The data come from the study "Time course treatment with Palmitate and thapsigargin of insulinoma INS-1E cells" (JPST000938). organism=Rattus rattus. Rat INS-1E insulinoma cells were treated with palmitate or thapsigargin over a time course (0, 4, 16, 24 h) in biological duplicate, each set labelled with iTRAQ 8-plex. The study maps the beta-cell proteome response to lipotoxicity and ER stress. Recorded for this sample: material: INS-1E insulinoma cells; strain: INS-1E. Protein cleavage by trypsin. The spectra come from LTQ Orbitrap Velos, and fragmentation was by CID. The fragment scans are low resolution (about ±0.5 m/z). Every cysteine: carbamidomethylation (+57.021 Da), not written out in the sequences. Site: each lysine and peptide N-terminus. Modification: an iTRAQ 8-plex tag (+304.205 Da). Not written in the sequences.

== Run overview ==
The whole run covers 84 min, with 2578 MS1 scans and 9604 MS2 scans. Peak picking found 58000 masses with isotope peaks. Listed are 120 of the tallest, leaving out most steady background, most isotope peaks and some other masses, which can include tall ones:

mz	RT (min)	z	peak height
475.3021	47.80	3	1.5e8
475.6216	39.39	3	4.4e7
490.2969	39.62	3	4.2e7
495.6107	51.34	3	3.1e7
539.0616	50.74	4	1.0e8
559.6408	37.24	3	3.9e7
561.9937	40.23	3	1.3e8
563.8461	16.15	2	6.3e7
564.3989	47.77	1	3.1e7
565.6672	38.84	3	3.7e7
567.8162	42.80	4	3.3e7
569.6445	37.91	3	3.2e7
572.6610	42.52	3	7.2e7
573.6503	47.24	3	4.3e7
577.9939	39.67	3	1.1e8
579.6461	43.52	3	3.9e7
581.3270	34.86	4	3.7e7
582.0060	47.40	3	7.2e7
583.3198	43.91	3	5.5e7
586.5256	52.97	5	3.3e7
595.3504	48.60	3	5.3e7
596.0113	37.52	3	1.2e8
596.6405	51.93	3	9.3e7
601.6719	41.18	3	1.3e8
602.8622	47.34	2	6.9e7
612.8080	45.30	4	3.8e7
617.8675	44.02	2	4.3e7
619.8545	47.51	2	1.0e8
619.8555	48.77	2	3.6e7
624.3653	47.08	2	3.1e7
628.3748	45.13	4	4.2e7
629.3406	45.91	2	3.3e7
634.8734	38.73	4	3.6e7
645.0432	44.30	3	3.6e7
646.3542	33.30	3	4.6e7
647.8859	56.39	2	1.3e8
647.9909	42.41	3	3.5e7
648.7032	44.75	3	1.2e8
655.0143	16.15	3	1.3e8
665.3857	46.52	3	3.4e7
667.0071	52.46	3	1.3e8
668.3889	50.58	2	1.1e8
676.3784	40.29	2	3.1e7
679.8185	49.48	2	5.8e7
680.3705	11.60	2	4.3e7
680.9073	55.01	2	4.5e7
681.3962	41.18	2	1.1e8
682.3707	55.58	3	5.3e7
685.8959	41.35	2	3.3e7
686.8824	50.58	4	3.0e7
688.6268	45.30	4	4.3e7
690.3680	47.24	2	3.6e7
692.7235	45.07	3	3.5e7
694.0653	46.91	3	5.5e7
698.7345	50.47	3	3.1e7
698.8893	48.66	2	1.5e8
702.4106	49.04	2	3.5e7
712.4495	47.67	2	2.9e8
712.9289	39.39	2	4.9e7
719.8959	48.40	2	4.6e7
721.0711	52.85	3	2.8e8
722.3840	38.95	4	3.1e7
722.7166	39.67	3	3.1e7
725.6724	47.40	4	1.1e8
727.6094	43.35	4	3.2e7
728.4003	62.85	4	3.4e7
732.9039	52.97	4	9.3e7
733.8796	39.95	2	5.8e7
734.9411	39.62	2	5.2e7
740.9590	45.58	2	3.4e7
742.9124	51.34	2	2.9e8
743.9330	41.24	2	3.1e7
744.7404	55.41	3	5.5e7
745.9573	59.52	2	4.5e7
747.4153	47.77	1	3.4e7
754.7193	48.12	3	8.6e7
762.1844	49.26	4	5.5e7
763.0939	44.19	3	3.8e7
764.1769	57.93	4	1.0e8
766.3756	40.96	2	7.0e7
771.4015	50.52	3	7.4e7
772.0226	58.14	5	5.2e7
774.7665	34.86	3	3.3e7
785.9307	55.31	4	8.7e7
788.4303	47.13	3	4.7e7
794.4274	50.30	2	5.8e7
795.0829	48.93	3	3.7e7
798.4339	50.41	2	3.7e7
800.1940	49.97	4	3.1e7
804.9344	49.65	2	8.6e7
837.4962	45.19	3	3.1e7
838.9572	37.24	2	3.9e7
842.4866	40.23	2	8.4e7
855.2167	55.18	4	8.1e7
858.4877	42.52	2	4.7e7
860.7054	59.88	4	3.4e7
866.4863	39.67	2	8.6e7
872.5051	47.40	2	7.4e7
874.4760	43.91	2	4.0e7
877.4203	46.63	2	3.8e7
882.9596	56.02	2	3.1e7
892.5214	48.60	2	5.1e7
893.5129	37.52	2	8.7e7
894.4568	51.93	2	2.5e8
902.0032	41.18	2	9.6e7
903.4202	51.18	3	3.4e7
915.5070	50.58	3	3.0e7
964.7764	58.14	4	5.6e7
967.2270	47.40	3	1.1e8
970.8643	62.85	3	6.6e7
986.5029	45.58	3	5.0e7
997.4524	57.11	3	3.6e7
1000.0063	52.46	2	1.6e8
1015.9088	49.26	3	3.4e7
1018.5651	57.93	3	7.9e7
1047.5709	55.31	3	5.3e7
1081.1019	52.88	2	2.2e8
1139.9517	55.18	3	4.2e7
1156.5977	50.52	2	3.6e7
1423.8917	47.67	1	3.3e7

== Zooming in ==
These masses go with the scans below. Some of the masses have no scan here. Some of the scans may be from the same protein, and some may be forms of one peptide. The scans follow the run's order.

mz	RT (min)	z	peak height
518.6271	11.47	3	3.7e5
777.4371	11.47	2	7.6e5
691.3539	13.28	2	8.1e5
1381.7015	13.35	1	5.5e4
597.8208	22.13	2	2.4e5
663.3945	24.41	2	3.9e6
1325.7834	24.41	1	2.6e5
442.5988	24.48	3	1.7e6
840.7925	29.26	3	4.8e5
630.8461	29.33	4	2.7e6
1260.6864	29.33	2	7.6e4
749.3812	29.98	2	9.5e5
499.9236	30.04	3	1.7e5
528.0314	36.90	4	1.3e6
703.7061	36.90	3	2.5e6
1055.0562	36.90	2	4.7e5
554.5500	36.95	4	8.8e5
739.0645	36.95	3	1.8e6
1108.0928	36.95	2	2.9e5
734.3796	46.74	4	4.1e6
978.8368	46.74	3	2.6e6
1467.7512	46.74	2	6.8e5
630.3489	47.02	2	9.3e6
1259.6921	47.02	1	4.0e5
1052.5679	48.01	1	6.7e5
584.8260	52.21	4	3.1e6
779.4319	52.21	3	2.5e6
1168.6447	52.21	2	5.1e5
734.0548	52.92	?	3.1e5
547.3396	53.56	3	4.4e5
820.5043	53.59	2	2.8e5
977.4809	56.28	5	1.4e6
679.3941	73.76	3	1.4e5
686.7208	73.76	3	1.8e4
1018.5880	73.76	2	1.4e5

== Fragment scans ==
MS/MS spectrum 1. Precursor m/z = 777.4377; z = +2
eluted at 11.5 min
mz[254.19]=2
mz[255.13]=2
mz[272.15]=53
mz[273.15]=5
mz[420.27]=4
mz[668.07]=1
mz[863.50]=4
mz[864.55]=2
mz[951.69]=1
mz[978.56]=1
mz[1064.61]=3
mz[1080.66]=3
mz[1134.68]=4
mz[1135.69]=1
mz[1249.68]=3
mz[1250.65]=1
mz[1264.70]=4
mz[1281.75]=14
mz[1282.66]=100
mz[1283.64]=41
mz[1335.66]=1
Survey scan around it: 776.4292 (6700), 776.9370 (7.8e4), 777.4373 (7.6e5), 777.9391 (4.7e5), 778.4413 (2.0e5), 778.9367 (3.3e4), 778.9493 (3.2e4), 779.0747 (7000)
Assigned peaks: y2+ at 272.15, y7+ at 1134.68, b1+ at 420.27, b3+ at 951.69, b4+ at 1080.66, b6+ at 1282.66, y2-H2O+ at 254.19, b6-H2O+ at 1264.70, y7+ 13C at 1135.69, b6+ 13C at 1283.64
Best match: DKVESDPR - 85%

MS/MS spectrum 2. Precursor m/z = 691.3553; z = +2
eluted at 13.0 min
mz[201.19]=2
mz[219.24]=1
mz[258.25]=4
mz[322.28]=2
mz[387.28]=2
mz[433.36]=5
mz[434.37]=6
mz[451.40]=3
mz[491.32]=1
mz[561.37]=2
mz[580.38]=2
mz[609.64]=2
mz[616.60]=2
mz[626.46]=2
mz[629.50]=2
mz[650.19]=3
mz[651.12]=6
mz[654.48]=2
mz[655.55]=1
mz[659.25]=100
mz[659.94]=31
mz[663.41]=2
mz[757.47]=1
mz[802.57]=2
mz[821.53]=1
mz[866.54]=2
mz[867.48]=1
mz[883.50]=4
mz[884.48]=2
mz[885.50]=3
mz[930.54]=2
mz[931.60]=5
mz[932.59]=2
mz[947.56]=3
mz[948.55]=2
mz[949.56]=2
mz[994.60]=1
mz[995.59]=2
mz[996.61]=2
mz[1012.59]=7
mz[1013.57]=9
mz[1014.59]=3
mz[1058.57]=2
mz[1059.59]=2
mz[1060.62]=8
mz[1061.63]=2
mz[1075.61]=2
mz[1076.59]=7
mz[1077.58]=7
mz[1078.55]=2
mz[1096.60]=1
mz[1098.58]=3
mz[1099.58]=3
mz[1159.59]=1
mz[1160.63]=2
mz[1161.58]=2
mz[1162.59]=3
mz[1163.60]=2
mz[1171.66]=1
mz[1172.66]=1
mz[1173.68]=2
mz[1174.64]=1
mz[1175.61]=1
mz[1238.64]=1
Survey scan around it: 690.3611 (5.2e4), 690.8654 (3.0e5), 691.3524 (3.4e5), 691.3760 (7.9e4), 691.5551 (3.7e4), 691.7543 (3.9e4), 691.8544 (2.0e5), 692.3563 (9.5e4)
Assigned peaks: y3+ at 451.40, y7+ at 949.56, b1+ at 433.36, b4+ at 802.57, b5+ at 931.60, b6+ at 1060.62, y3-NH3+ at 434.37, b6+ 13C at 1061.63
Best match: QQQLEEM[Oxidation]R - 90%

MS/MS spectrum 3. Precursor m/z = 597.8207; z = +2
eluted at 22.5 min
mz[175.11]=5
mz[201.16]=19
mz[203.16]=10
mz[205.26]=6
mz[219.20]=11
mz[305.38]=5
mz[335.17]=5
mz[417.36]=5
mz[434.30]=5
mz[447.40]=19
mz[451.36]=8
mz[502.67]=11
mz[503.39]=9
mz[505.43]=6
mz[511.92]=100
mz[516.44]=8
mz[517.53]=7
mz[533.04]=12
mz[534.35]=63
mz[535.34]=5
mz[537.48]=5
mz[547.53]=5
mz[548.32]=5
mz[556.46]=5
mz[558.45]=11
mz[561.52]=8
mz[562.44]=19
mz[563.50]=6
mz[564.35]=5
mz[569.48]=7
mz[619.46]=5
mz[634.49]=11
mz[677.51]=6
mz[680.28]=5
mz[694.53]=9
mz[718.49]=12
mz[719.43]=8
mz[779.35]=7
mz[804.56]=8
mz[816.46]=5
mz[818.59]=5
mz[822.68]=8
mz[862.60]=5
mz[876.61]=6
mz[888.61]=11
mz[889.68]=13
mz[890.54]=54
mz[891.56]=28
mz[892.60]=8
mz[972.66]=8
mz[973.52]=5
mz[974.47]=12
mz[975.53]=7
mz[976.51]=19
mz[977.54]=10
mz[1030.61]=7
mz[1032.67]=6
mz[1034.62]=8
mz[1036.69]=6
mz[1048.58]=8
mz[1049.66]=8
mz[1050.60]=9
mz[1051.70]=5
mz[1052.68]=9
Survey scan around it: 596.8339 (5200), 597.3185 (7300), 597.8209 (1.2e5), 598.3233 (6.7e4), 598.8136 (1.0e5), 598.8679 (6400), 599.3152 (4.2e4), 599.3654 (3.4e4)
Assigned peaks: nothing assigned
Best match: no peptide assigned

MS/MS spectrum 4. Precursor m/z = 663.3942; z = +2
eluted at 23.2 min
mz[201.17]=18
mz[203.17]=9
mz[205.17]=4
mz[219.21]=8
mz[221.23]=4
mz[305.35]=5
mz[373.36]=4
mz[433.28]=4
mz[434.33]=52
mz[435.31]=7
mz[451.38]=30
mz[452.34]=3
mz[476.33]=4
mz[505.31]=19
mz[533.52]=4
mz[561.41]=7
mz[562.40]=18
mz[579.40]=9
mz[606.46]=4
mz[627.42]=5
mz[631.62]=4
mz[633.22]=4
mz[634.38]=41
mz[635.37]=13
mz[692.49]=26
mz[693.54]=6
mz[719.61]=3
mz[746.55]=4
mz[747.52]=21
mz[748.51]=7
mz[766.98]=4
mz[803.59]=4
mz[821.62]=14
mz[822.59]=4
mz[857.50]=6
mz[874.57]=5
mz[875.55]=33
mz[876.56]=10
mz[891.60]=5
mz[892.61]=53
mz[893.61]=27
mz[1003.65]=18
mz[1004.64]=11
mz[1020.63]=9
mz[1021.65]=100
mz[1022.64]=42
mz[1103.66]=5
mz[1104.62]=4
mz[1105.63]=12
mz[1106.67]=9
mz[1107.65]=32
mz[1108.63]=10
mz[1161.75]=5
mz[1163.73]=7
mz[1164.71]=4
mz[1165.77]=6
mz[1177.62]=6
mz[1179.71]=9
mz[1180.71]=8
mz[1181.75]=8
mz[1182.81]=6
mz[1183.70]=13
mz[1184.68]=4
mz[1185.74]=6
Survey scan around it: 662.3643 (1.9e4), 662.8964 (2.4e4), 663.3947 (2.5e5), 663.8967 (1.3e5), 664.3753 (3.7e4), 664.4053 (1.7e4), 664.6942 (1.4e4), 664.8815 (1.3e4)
Assigned peaks: y1+ at 451.38, y3+ at 579.40, y4+ at 692.49, y5+ at 821.62, y6+ at 892.61, b1+ at 434.33, b2+ at 505.31, b3+ at 634.38, b4+ at 747.52, b6+ at 875.55, y1-H2O+ at 433.28, y3-H2O+ at 561.41, y3-NH3+ at 562.40, y5-H2O+ at 803.59, y6-H2O+ at 874.57, b6-H2O+ at 857.50, a3+ at 606.46, b1+ 13C at 435.31, y1+ 13C at 452.34, b3+ 13C at 635.37, y4+ 13C at 693.54, b4+ 13C at 748.51, y5+ 13C at 822.59, b6+ 13C at 876.56, y6+ 13C at 893.61
Best match: EAELGAK - 95%

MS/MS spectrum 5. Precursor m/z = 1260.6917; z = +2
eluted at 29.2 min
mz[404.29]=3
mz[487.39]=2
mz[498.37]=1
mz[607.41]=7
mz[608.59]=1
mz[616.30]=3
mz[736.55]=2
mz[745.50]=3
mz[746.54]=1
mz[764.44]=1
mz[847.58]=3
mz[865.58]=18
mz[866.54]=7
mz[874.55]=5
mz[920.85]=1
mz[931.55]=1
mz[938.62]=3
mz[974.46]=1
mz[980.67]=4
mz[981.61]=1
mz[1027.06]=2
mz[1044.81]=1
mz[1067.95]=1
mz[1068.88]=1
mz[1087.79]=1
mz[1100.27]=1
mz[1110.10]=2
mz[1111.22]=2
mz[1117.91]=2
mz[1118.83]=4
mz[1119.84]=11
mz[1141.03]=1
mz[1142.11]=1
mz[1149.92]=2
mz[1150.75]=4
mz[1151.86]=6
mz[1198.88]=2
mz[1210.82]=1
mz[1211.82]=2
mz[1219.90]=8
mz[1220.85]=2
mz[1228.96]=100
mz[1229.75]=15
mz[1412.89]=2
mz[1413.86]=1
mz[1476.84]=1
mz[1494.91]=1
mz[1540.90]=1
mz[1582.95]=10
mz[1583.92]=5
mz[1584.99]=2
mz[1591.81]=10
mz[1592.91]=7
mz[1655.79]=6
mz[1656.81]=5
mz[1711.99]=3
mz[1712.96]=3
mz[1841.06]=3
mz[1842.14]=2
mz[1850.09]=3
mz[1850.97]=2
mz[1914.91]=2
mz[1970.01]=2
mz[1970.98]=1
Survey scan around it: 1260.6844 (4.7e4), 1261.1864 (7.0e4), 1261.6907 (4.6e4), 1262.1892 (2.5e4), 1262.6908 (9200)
Assigned peaks: y2+ at 607.41, y3+ at 736.55, y4+ at 865.58, y5+ at 980.67, y8+ at 1582.95, y9+ at 1711.99, y10+ at 1841.06, b1+ at 404.29, b5+ at 938.62, b8+ at 1540.90, b9+ at 1655.79, y2+ 13C at 608.59, y4+ 13C at 866.54, y5+ 13C at 981.61, y8+ 13C at 1583.92, b9+ 13C at 1656.81, y9+ 13C at 1712.96, y10+ 13C at 1842.14
Best match: VM[Oxidation]EEEGLKDEEKR - 99%

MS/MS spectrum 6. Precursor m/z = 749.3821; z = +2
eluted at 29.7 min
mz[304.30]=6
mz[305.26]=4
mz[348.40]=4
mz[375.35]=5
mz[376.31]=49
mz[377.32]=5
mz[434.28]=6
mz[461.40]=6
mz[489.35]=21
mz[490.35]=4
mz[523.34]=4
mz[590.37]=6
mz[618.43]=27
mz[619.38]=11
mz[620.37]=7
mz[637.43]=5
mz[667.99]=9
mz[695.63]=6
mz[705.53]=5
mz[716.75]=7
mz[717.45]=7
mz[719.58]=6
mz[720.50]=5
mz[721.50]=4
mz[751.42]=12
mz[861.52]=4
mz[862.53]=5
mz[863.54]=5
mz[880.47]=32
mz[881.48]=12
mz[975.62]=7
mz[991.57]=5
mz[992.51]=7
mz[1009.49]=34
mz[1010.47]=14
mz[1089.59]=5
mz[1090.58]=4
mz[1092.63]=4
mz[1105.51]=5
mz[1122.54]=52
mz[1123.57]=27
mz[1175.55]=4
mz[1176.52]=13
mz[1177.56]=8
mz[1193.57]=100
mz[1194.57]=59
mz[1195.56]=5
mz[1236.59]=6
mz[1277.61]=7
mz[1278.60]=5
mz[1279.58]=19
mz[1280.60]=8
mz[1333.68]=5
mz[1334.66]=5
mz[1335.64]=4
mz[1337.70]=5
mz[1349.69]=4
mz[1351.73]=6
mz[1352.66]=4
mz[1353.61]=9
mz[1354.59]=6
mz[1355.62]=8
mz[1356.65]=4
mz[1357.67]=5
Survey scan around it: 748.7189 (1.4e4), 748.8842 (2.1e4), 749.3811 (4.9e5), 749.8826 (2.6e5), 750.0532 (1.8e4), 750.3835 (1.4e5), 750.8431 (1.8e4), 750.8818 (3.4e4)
Assigned peaks: y4+ at 523.34, y5+ at 637.43, y6+ at 751.42, y7+ at 880.47, y8+ at 1009.49, y9+ at 1122.54, b1+ at 376.31, b2+ at 489.35, b3+ at 618.43, b5+ at 861.52, b6+ at 975.62, b7+ at 1089.59, b8+ at 1236.59, y7-H2O+ at 862.53, y8-H2O+ at 991.57, y8-NH3+ at 992.51, y9-NH3+ at 1105.51, a1+ at 348.40, a2+ at 461.40, a3+ at 590.37, b1+ 13C at 377.32, b2+ 13C at 490.35, y7+ 13C at 881.48, y8+ 13C at 1010.47, b7+ 13C at 1090.58, y9+ 13C at 1123.57
Best match: ALEENNNFSR - 99%

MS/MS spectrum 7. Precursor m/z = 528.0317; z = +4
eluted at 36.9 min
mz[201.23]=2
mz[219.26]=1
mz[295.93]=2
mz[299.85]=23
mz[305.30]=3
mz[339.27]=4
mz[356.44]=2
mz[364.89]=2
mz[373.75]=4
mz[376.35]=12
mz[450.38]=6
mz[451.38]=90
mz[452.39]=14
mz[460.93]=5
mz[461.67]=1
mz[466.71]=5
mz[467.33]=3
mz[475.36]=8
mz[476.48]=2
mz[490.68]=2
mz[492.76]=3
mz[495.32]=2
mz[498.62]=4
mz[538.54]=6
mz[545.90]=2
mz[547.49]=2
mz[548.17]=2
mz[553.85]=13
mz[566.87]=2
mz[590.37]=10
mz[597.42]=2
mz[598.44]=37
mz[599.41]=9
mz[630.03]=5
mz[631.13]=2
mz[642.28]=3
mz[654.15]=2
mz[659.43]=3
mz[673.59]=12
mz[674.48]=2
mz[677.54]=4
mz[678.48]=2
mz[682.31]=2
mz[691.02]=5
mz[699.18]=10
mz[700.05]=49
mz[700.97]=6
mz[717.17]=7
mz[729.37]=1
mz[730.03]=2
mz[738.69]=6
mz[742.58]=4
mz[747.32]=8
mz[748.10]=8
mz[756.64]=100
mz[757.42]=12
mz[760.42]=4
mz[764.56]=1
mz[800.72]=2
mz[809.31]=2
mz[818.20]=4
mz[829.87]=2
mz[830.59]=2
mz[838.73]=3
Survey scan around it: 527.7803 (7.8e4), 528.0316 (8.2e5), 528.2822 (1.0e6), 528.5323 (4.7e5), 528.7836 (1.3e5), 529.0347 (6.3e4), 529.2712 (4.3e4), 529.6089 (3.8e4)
Assigned peaks: y1+ at 451.38, y2+ at 598.44, y2++ at 299.85, y7++ at 630.03, y8++ at 673.59, y10++ at 760.42, b1+ at 376.35, b2+ at 475.36, b3+ at 590.37, b4+ at 677.54, b10++ at 700.05, b11++ at 756.64, b4-H2O+ at 659.43, y1+ 13C at 452.39, b2+ 13C at 476.48, y2+ 13C at 599.41, b4+ 13C at 678.48
Best match: AVDSSSM[Oxidation]REDLFK - 99%

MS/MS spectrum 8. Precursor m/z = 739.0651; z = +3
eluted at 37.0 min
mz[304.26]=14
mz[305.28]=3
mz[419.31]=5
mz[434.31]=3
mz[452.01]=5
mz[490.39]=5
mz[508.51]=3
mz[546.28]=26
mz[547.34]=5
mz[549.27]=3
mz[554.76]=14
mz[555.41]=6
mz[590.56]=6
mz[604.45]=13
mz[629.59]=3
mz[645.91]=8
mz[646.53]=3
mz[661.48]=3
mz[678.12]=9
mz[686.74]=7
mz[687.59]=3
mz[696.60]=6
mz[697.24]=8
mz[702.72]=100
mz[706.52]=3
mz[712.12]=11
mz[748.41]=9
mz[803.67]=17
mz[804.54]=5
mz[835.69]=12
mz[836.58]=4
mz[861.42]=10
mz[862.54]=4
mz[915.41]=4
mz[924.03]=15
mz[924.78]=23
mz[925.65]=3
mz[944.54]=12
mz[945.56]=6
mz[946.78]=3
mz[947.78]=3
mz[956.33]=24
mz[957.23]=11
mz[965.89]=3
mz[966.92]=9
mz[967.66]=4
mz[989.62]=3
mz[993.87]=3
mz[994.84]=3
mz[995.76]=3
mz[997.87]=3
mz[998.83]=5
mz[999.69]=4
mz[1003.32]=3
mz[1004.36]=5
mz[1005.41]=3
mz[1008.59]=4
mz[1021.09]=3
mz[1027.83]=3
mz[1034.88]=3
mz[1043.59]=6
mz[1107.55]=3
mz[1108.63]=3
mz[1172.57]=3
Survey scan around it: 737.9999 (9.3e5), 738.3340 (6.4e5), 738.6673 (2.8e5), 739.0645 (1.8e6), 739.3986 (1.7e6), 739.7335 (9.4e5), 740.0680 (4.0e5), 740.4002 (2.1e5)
Assigned peaks: y2+ at 304.26, y4+ at 546.28, y5+ at 661.48, y6+ at 748.41, y7+ at 861.42, y8+ at 1008.59, y9+ at 1107.55, b1+ at 419.31, b5++ at 604.45, b6++ at 678.12, b9++ at 835.69, b11++ at 956.33, b12++ at 1021.09, y9++ or b4++ at 554.76, y4+ 13C at 547.34, y7+ 13C at 862.54
Best match: NKQEVM[Oxidation]ISDLEER - 99%

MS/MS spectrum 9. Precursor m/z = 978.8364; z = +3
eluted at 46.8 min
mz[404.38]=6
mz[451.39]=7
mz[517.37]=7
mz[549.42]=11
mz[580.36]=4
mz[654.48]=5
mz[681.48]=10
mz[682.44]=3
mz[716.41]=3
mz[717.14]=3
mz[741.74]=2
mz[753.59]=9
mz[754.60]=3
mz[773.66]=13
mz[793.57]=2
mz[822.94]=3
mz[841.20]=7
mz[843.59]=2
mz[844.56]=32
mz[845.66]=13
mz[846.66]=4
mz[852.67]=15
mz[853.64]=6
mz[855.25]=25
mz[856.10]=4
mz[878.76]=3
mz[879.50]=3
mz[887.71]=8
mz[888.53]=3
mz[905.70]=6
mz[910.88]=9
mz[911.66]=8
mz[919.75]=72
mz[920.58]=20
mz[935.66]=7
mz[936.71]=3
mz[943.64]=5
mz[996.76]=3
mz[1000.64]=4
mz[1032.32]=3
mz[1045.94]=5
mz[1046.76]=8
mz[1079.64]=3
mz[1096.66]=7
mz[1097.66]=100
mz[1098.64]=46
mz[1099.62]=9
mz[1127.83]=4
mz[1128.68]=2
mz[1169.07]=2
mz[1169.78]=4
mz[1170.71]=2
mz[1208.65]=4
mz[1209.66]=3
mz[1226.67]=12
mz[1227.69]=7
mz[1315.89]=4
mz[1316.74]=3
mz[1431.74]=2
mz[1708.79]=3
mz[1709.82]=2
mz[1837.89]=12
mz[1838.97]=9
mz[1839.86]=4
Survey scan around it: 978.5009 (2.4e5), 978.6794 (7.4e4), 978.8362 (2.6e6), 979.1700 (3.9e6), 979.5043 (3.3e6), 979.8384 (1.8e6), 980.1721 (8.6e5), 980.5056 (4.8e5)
Assigned peaks: y1+ at 451.39, y2+ at 580.36, y3+ at 681.48, y4+ at 844.56, y5+ at 943.64, y6+ at 1000.64, y7+ at 1097.66, y7++ at 549.42, y8+ at 1226.67, b1+ at 404.38, b2+ at 517.37, b3+ at 654.48, b4+ at 753.59, b5+ at 852.67, b8+ at 1169.78, b10+ at 1431.74, b10++ at 716.41, b11++ at 773.66, b12+ at 1708.79, b12++ at 855.25, b13+ at 1837.89, b13++ at 919.75, b15++ at 996.76, b17++ at 1127.83, y7-H2O+ at 1079.64, y8-H2O+ at 1208.65, b6-H2O+ at 935.66, b13-H2O++ or b13-NH3++ at 910.88, y3+ 13C at 682.44, b4+ 13C at 754.60, y4+ 13C at 845.66, b5+ 13C at 853.64, b6-H2O+ 13C at 936.71, y7+ 13C at 1098.64, b8+ 13C at 1170.71, y8+ 13C at 1227.69, b12+ 13C at 1709.82, b13+ 13C at 1838.97
Best match: VIHVVTSEM[Oxidation]DNYEPGVYTEK - 99%

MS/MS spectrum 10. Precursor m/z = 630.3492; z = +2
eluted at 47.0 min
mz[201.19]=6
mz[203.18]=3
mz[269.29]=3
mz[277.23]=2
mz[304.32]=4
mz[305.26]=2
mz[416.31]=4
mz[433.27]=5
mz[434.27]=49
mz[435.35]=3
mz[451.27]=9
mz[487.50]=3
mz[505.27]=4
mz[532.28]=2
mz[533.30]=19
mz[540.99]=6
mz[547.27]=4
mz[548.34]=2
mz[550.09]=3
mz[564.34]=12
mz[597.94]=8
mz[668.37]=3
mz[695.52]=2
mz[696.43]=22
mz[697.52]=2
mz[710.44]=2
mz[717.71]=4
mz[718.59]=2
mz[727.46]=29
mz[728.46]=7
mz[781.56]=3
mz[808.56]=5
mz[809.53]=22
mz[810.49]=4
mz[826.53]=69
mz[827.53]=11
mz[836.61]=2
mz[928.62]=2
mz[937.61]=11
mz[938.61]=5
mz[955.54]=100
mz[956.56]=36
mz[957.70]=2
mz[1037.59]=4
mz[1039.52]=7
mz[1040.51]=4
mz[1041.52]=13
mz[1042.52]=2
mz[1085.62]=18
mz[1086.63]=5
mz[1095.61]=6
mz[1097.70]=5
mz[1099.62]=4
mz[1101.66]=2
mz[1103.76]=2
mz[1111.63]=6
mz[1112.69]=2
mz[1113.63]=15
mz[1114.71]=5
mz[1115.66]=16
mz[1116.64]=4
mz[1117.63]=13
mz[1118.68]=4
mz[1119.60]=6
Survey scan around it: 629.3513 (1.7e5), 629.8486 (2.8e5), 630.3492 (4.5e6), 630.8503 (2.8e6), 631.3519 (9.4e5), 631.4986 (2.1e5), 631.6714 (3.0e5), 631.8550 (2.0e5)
Assigned peaks: y2+ at 304.32, y3+ at 451.27, y4+ at 564.34, y5+ at 727.46, y6+ at 826.53, b1+ at 434.27, b2+ at 533.30, b3+ at 696.43, b4+ at 809.53, b6+ at 1085.62, y3-H2O+ at 433.27, y4-NH3+ at 547.27, y5-NH3+ at 710.44, y6-H2O+ at 808.56, a2+ at 505.27, a3+ at 668.37, a4+ at 781.56, a5+ at 928.62, b1+ 13C at 435.35, b3+ 13C at 697.52, y5+ 13C at 728.46, b4+ 13C at 810.49, y6+ 13C at 827.53, b6+ 13C at 1086.63
Best match: EVYLFER - 99%

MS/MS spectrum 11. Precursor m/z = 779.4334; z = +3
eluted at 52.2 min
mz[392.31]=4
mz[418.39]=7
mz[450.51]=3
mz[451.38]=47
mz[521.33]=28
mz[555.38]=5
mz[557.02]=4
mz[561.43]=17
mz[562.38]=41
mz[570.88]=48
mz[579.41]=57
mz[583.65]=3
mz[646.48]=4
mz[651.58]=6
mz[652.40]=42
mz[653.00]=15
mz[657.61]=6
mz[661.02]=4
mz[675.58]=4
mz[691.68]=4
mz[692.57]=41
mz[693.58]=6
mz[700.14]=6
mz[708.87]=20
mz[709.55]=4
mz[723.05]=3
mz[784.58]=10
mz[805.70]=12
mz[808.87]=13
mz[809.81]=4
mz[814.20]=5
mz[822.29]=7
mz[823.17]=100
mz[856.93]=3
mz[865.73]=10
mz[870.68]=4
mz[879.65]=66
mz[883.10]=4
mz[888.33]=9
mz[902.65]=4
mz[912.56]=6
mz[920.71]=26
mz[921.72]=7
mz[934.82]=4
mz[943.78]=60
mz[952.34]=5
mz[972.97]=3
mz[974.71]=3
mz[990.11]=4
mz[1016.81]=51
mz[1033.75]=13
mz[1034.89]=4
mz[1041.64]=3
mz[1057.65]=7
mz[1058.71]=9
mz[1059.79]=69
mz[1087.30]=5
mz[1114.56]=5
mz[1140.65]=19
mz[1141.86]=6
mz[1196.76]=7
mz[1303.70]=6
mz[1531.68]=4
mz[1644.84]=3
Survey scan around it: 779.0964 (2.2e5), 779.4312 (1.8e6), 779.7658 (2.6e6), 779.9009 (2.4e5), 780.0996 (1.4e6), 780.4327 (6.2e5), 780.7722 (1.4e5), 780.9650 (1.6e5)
Assigned peaks: y1+ at 451.38, y2+ at 579.41, y3+ at 692.57, y4+ at 805.70, y5+ at 920.71, y6+ at 1033.75, y7+ at 1196.76, b1+ at 418.39, b2+ at 555.38, b5+ at 784.58, b7+ at 912.56, b8+ at 1041.64, b8++ at 521.33, b9+ at 1140.65, b9++ at 570.88, b10+ at 1303.70, b10++ at 652.40, b11++ at 708.87, b13+ at 1644.84, b13++ at 823.17, b14++ at 879.65, b15++ at 943.78, y2-H2O+ at 561.43, y3-NH3+ at 675.58, y5-H2O+ at 902.65, b11-H2O++ at 700.14, b13-H2O++ at 814.20, b14-H2O++ at 870.68, y3+ 13C at 693.58, y5+ 13C at 921.72, y6+ 13C at 1034.89
Best match: IHGGDGAEVYIDLLQK - 90%

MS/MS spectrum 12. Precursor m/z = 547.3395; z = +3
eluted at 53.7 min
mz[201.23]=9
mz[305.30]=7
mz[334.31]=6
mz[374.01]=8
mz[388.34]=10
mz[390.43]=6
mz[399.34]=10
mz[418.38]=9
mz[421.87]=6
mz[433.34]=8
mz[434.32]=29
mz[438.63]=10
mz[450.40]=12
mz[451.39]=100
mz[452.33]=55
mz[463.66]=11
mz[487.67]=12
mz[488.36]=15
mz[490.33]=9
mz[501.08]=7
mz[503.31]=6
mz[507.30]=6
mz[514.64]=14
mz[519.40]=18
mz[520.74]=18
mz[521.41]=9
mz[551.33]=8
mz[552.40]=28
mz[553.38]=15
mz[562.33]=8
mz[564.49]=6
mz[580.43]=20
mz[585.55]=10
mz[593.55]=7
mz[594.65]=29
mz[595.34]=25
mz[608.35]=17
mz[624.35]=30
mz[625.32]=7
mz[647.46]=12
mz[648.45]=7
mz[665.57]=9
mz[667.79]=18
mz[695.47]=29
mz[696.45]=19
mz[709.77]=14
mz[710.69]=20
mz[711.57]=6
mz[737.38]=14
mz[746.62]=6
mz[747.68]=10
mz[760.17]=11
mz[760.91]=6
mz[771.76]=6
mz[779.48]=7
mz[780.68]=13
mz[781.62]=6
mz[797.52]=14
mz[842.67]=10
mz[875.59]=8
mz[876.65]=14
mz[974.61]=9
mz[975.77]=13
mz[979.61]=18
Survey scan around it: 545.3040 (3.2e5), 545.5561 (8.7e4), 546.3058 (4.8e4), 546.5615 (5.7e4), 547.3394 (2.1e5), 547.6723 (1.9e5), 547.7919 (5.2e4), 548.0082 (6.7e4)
Assigned peaks: y1+ at 451.39, y2+ at 552.40, y3+ at 665.57, b1+ at 434.32, b5+ at 876.65, y1-H2O+ at 433.34, y3-H2O+ at 647.46, y4-H2O+ at 746.62, y5-H2O+ at 875.59, a2+ at 507.30
Best match: ETLVEVLTK - 99%

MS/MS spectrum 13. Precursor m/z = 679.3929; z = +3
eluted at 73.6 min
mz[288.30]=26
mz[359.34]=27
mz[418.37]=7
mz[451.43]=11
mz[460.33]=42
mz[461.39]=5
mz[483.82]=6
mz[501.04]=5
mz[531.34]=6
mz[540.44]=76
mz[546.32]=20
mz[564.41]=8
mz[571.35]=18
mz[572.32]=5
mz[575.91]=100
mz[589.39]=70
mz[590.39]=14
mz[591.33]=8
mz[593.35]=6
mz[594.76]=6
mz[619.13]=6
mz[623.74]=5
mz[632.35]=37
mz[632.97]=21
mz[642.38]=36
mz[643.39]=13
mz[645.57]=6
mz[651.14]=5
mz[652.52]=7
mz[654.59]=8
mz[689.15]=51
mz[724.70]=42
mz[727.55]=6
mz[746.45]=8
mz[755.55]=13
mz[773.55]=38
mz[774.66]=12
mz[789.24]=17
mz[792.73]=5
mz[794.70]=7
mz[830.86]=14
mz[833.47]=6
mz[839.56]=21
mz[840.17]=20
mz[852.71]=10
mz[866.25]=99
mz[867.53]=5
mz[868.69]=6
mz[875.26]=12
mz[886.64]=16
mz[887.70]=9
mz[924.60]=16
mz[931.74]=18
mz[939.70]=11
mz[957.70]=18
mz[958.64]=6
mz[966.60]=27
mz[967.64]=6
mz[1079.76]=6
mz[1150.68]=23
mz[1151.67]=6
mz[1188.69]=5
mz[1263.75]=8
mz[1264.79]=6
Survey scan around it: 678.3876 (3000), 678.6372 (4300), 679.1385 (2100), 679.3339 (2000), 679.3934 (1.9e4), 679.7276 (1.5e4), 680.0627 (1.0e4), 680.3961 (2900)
Assigned peaks: y2+ at 288.30, y3+ at 359.34, y4+ at 460.33, y5+ at 589.39, y7+ at 773.55, y8+ at 886.64, y9+ at 957.70, b1+ at 418.37, b3+ at 652.52, b5+ at 852.71, b6+ at 966.60, b7+ at 1079.76, b7++ at 540.44, b8+ at 1150.68, b8++ at 575.91, b9+ at 1263.75, b9++ at 632.35, b10++ at 689.15, b11++ at 724.70, b12++ at 789.24, b13++ at 839.56, b14++ at 875.26, b15++ at 931.74, y5-H2O+ at 571.35, y7-H2O+ at 755.55, y8-H2O+ at 868.69, b14-H2O++ at 866.25, y5-H2O+ 13C at 572.32, y5+ 13C at 590.39, y8+ 13C at 887.70, y9+ 13C at 958.64, b6+ 13C at 967.64, b8+ 13C at 1151.67, b9+ 13C at 1264.79
Best match: LAYAENIALLAETALR - 99%

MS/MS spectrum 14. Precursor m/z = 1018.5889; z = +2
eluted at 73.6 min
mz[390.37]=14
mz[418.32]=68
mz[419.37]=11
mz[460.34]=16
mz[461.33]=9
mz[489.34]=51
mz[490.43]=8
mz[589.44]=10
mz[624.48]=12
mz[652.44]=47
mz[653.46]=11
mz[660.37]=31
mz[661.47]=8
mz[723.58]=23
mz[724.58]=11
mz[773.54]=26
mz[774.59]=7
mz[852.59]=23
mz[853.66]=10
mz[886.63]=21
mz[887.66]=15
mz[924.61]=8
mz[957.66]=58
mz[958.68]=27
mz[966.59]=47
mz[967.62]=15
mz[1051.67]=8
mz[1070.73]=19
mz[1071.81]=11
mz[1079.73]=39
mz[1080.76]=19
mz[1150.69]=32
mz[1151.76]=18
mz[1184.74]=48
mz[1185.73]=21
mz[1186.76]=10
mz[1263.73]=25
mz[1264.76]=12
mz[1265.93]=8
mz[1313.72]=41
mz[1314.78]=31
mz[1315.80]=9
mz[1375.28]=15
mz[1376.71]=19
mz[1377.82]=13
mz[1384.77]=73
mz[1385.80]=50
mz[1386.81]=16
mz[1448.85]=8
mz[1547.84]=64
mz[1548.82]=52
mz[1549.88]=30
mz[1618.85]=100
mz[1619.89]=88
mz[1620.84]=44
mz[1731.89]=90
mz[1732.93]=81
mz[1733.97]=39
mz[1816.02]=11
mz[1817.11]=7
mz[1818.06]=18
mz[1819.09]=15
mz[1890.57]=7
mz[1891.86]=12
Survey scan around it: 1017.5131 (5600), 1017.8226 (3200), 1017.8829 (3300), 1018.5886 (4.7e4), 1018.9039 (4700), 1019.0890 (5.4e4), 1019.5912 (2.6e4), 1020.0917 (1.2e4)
Same neutral mass as scan 13, in a different charge state and at about the same time. Recurring here: that scan's b7+, b8+, b9+, y4+, y5+, y7+, y8+ and y9+.
Assigned peaks: y4+ at 460.34, y5+ at 589.44, y6+ at 660.37, y7+ at 773.54, y8+ at 886.63, y9+ at 957.66, y10+ at 1070.73, y11+ at 1184.74, y12+ at 1313.72, y13+ at 1384.77, y14+ at 1547.84, y15+ at 1618.85, b1+ at 418.32, b2+ at 489.34, b3+ at 652.44, b4+ at 723.58, b5+ at 852.59, b6+ at 966.59, b7+ at 1079.73, b8+ at 1150.69, b9+ at 1263.73, b10+ at 1376.71, a1+ at 390.37, a3+ at 624.48, a7+ at 1051.67, b1+ 13C at 419.37, b2+ 13C at 490.43, b3+ 13C at 653.46, y6+ 13C at 661.47, b4+ 13C at 724.58, b5+ 13C at 853.66, y8+ 13C at 887.66, y9+ 13C at 958.68, b6+ 13C at 967.62, y10+ 13C at 1071.81, b7+ 13C at 1080.76, b8+ 13C at 1151.76, y11+ 13C at 1185.73, b9+ 13C at 1264.76, y12+ 13C at 1314.78, b10+ 13C at 1377.82, y13+ 13C at 1385.80, y14+ 13C at 1548.82, y15+ 13C at 1619.89
Best match: LAYAENIALLAETALR - 99%

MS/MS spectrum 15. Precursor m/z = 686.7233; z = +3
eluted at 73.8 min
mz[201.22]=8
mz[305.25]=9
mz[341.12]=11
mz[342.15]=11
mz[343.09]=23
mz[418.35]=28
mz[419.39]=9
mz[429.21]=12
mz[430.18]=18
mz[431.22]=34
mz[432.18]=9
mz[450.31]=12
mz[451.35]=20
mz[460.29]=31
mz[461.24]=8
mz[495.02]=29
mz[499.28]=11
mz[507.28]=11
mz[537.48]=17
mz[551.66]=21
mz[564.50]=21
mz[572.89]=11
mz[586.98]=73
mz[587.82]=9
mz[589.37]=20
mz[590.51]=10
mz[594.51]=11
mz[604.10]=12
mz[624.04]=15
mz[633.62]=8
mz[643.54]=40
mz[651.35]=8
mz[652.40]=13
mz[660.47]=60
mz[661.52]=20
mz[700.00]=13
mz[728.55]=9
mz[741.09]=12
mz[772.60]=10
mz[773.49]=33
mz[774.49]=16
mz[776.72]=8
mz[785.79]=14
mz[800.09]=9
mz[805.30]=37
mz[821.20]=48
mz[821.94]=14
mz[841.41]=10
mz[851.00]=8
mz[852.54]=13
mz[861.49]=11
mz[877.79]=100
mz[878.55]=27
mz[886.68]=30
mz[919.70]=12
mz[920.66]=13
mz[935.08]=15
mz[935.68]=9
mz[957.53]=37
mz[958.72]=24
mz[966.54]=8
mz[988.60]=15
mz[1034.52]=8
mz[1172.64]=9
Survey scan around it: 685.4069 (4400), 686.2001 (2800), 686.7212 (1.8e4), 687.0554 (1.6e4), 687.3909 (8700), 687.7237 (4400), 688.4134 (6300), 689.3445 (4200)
Assigned peaks: nothing assigned
Best match: unidentified

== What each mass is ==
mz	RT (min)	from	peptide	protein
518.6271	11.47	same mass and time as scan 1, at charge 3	DKVESDPR	Tcerg1
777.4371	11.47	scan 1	DKVESDPR	Tcerg1
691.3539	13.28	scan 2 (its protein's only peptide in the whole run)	QQQLEEM[Oxidation]R	Afdn (rests on one peptide)
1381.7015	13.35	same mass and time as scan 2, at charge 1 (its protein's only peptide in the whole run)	QQQLEEM[Oxidation]R	Afdn (rests on one peptide)
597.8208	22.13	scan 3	unassigned	-
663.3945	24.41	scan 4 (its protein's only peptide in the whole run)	EAELGAK	a variant or close relative of Pabpc1 (rests on one peptide)
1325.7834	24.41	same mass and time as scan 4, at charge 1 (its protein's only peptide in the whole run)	EAELGAK	a variant or close relative of Pabpc1 (rests on one peptide)
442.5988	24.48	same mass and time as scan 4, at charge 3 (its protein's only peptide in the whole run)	EAELGAK	a variant or close relative of Pabpc1 (rests on one peptide)
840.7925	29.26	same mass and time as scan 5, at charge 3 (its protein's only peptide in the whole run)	VM[Oxidation]EEEGLKDEEKR	Stk38 (rests on one peptide)
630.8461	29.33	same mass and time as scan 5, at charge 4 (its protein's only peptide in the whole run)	VM[Oxidation]EEEGLKDEEKR	Stk38 (rests on one peptide)
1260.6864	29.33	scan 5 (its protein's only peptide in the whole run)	VM[Oxidation]EEEGLKDEEKR	Stk38 (rests on one peptide)
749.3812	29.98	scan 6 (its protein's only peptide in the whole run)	ALEENNNFSR	Stmn3 (rests on one peptide)
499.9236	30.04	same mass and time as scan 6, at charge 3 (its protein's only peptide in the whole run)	ALEENNNFSR	Stmn3 (rests on one peptide)
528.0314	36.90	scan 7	AVDSSSM[Oxidation]REDLFK	Tcerg1
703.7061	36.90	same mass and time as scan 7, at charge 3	AVDSSSM[Oxidation]REDLFK	Tcerg1
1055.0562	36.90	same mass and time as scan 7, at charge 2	AVDSSSM[Oxidation]REDLFK	Tcerg1
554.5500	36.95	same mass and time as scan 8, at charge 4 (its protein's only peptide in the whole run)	NKQEVM[Oxidation]ISDLEER	Myh10 (rests on one peptide)
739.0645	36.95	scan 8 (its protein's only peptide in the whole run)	NKQEVM[Oxidation]ISDLEER	Myh10 (rests on one peptide)
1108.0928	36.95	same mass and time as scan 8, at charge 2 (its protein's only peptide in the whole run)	NKQEVM[Oxidation]ISDLEER	Myh10 (rests on one peptide)
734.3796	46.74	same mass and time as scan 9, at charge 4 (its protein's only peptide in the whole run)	VIHVVTSEM[Oxidation]DNYEPGVYTEK	Ctnna1 (rests on one peptide)
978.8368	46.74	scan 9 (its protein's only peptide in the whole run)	VIHVVTSEM[Oxidation]DNYEPGVYTEK	Ctnna1 (rests on one peptide)
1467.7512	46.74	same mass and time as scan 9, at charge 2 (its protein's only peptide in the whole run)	VIHVVTSEM[Oxidation]DNYEPGVYTEK	Ctnna1 (rests on one peptide)
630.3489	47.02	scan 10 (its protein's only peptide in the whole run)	EVYLFER	Vps45 (rests on one peptide)
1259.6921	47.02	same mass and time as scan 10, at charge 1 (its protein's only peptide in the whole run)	EVYLFER	Vps45 (rests on one peptide)
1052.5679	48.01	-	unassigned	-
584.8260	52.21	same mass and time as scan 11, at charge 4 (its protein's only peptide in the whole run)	IHGGDGAEVYIDLLQK	Tubgcp2 (rests on one peptide)
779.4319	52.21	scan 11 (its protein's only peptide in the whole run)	IHGGDGAEVYIDLLQK	Tubgcp2 (rests on one peptide)
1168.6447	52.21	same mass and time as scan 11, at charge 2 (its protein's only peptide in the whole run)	IHGGDGAEVYIDLLQK	Tubgcp2 (rests on one peptide)
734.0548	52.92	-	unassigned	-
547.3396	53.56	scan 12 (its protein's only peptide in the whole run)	ETLVEVLTK	Myo9b (rests on one peptide)
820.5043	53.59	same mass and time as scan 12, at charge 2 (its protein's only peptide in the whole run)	ETLVEVLTK	Myo9b (rests on one peptide)
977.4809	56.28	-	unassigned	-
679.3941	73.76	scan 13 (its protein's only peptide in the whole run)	LAYAENIALLAETALR	Pik3r4 (rests on one peptide)
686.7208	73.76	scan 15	unassigned	-
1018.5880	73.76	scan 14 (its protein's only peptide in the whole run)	LAYAENIALLAETALR	Pik3r4 (rests on one peptide)

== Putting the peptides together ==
- Scans 1 and 7: 2 peptides of Transcription elongation regulator 1 (Tcerg1, A0ABK0LU61, Rattus norvegicus). These scans cover residues 830-837 and 840-852 of its 1109 residues.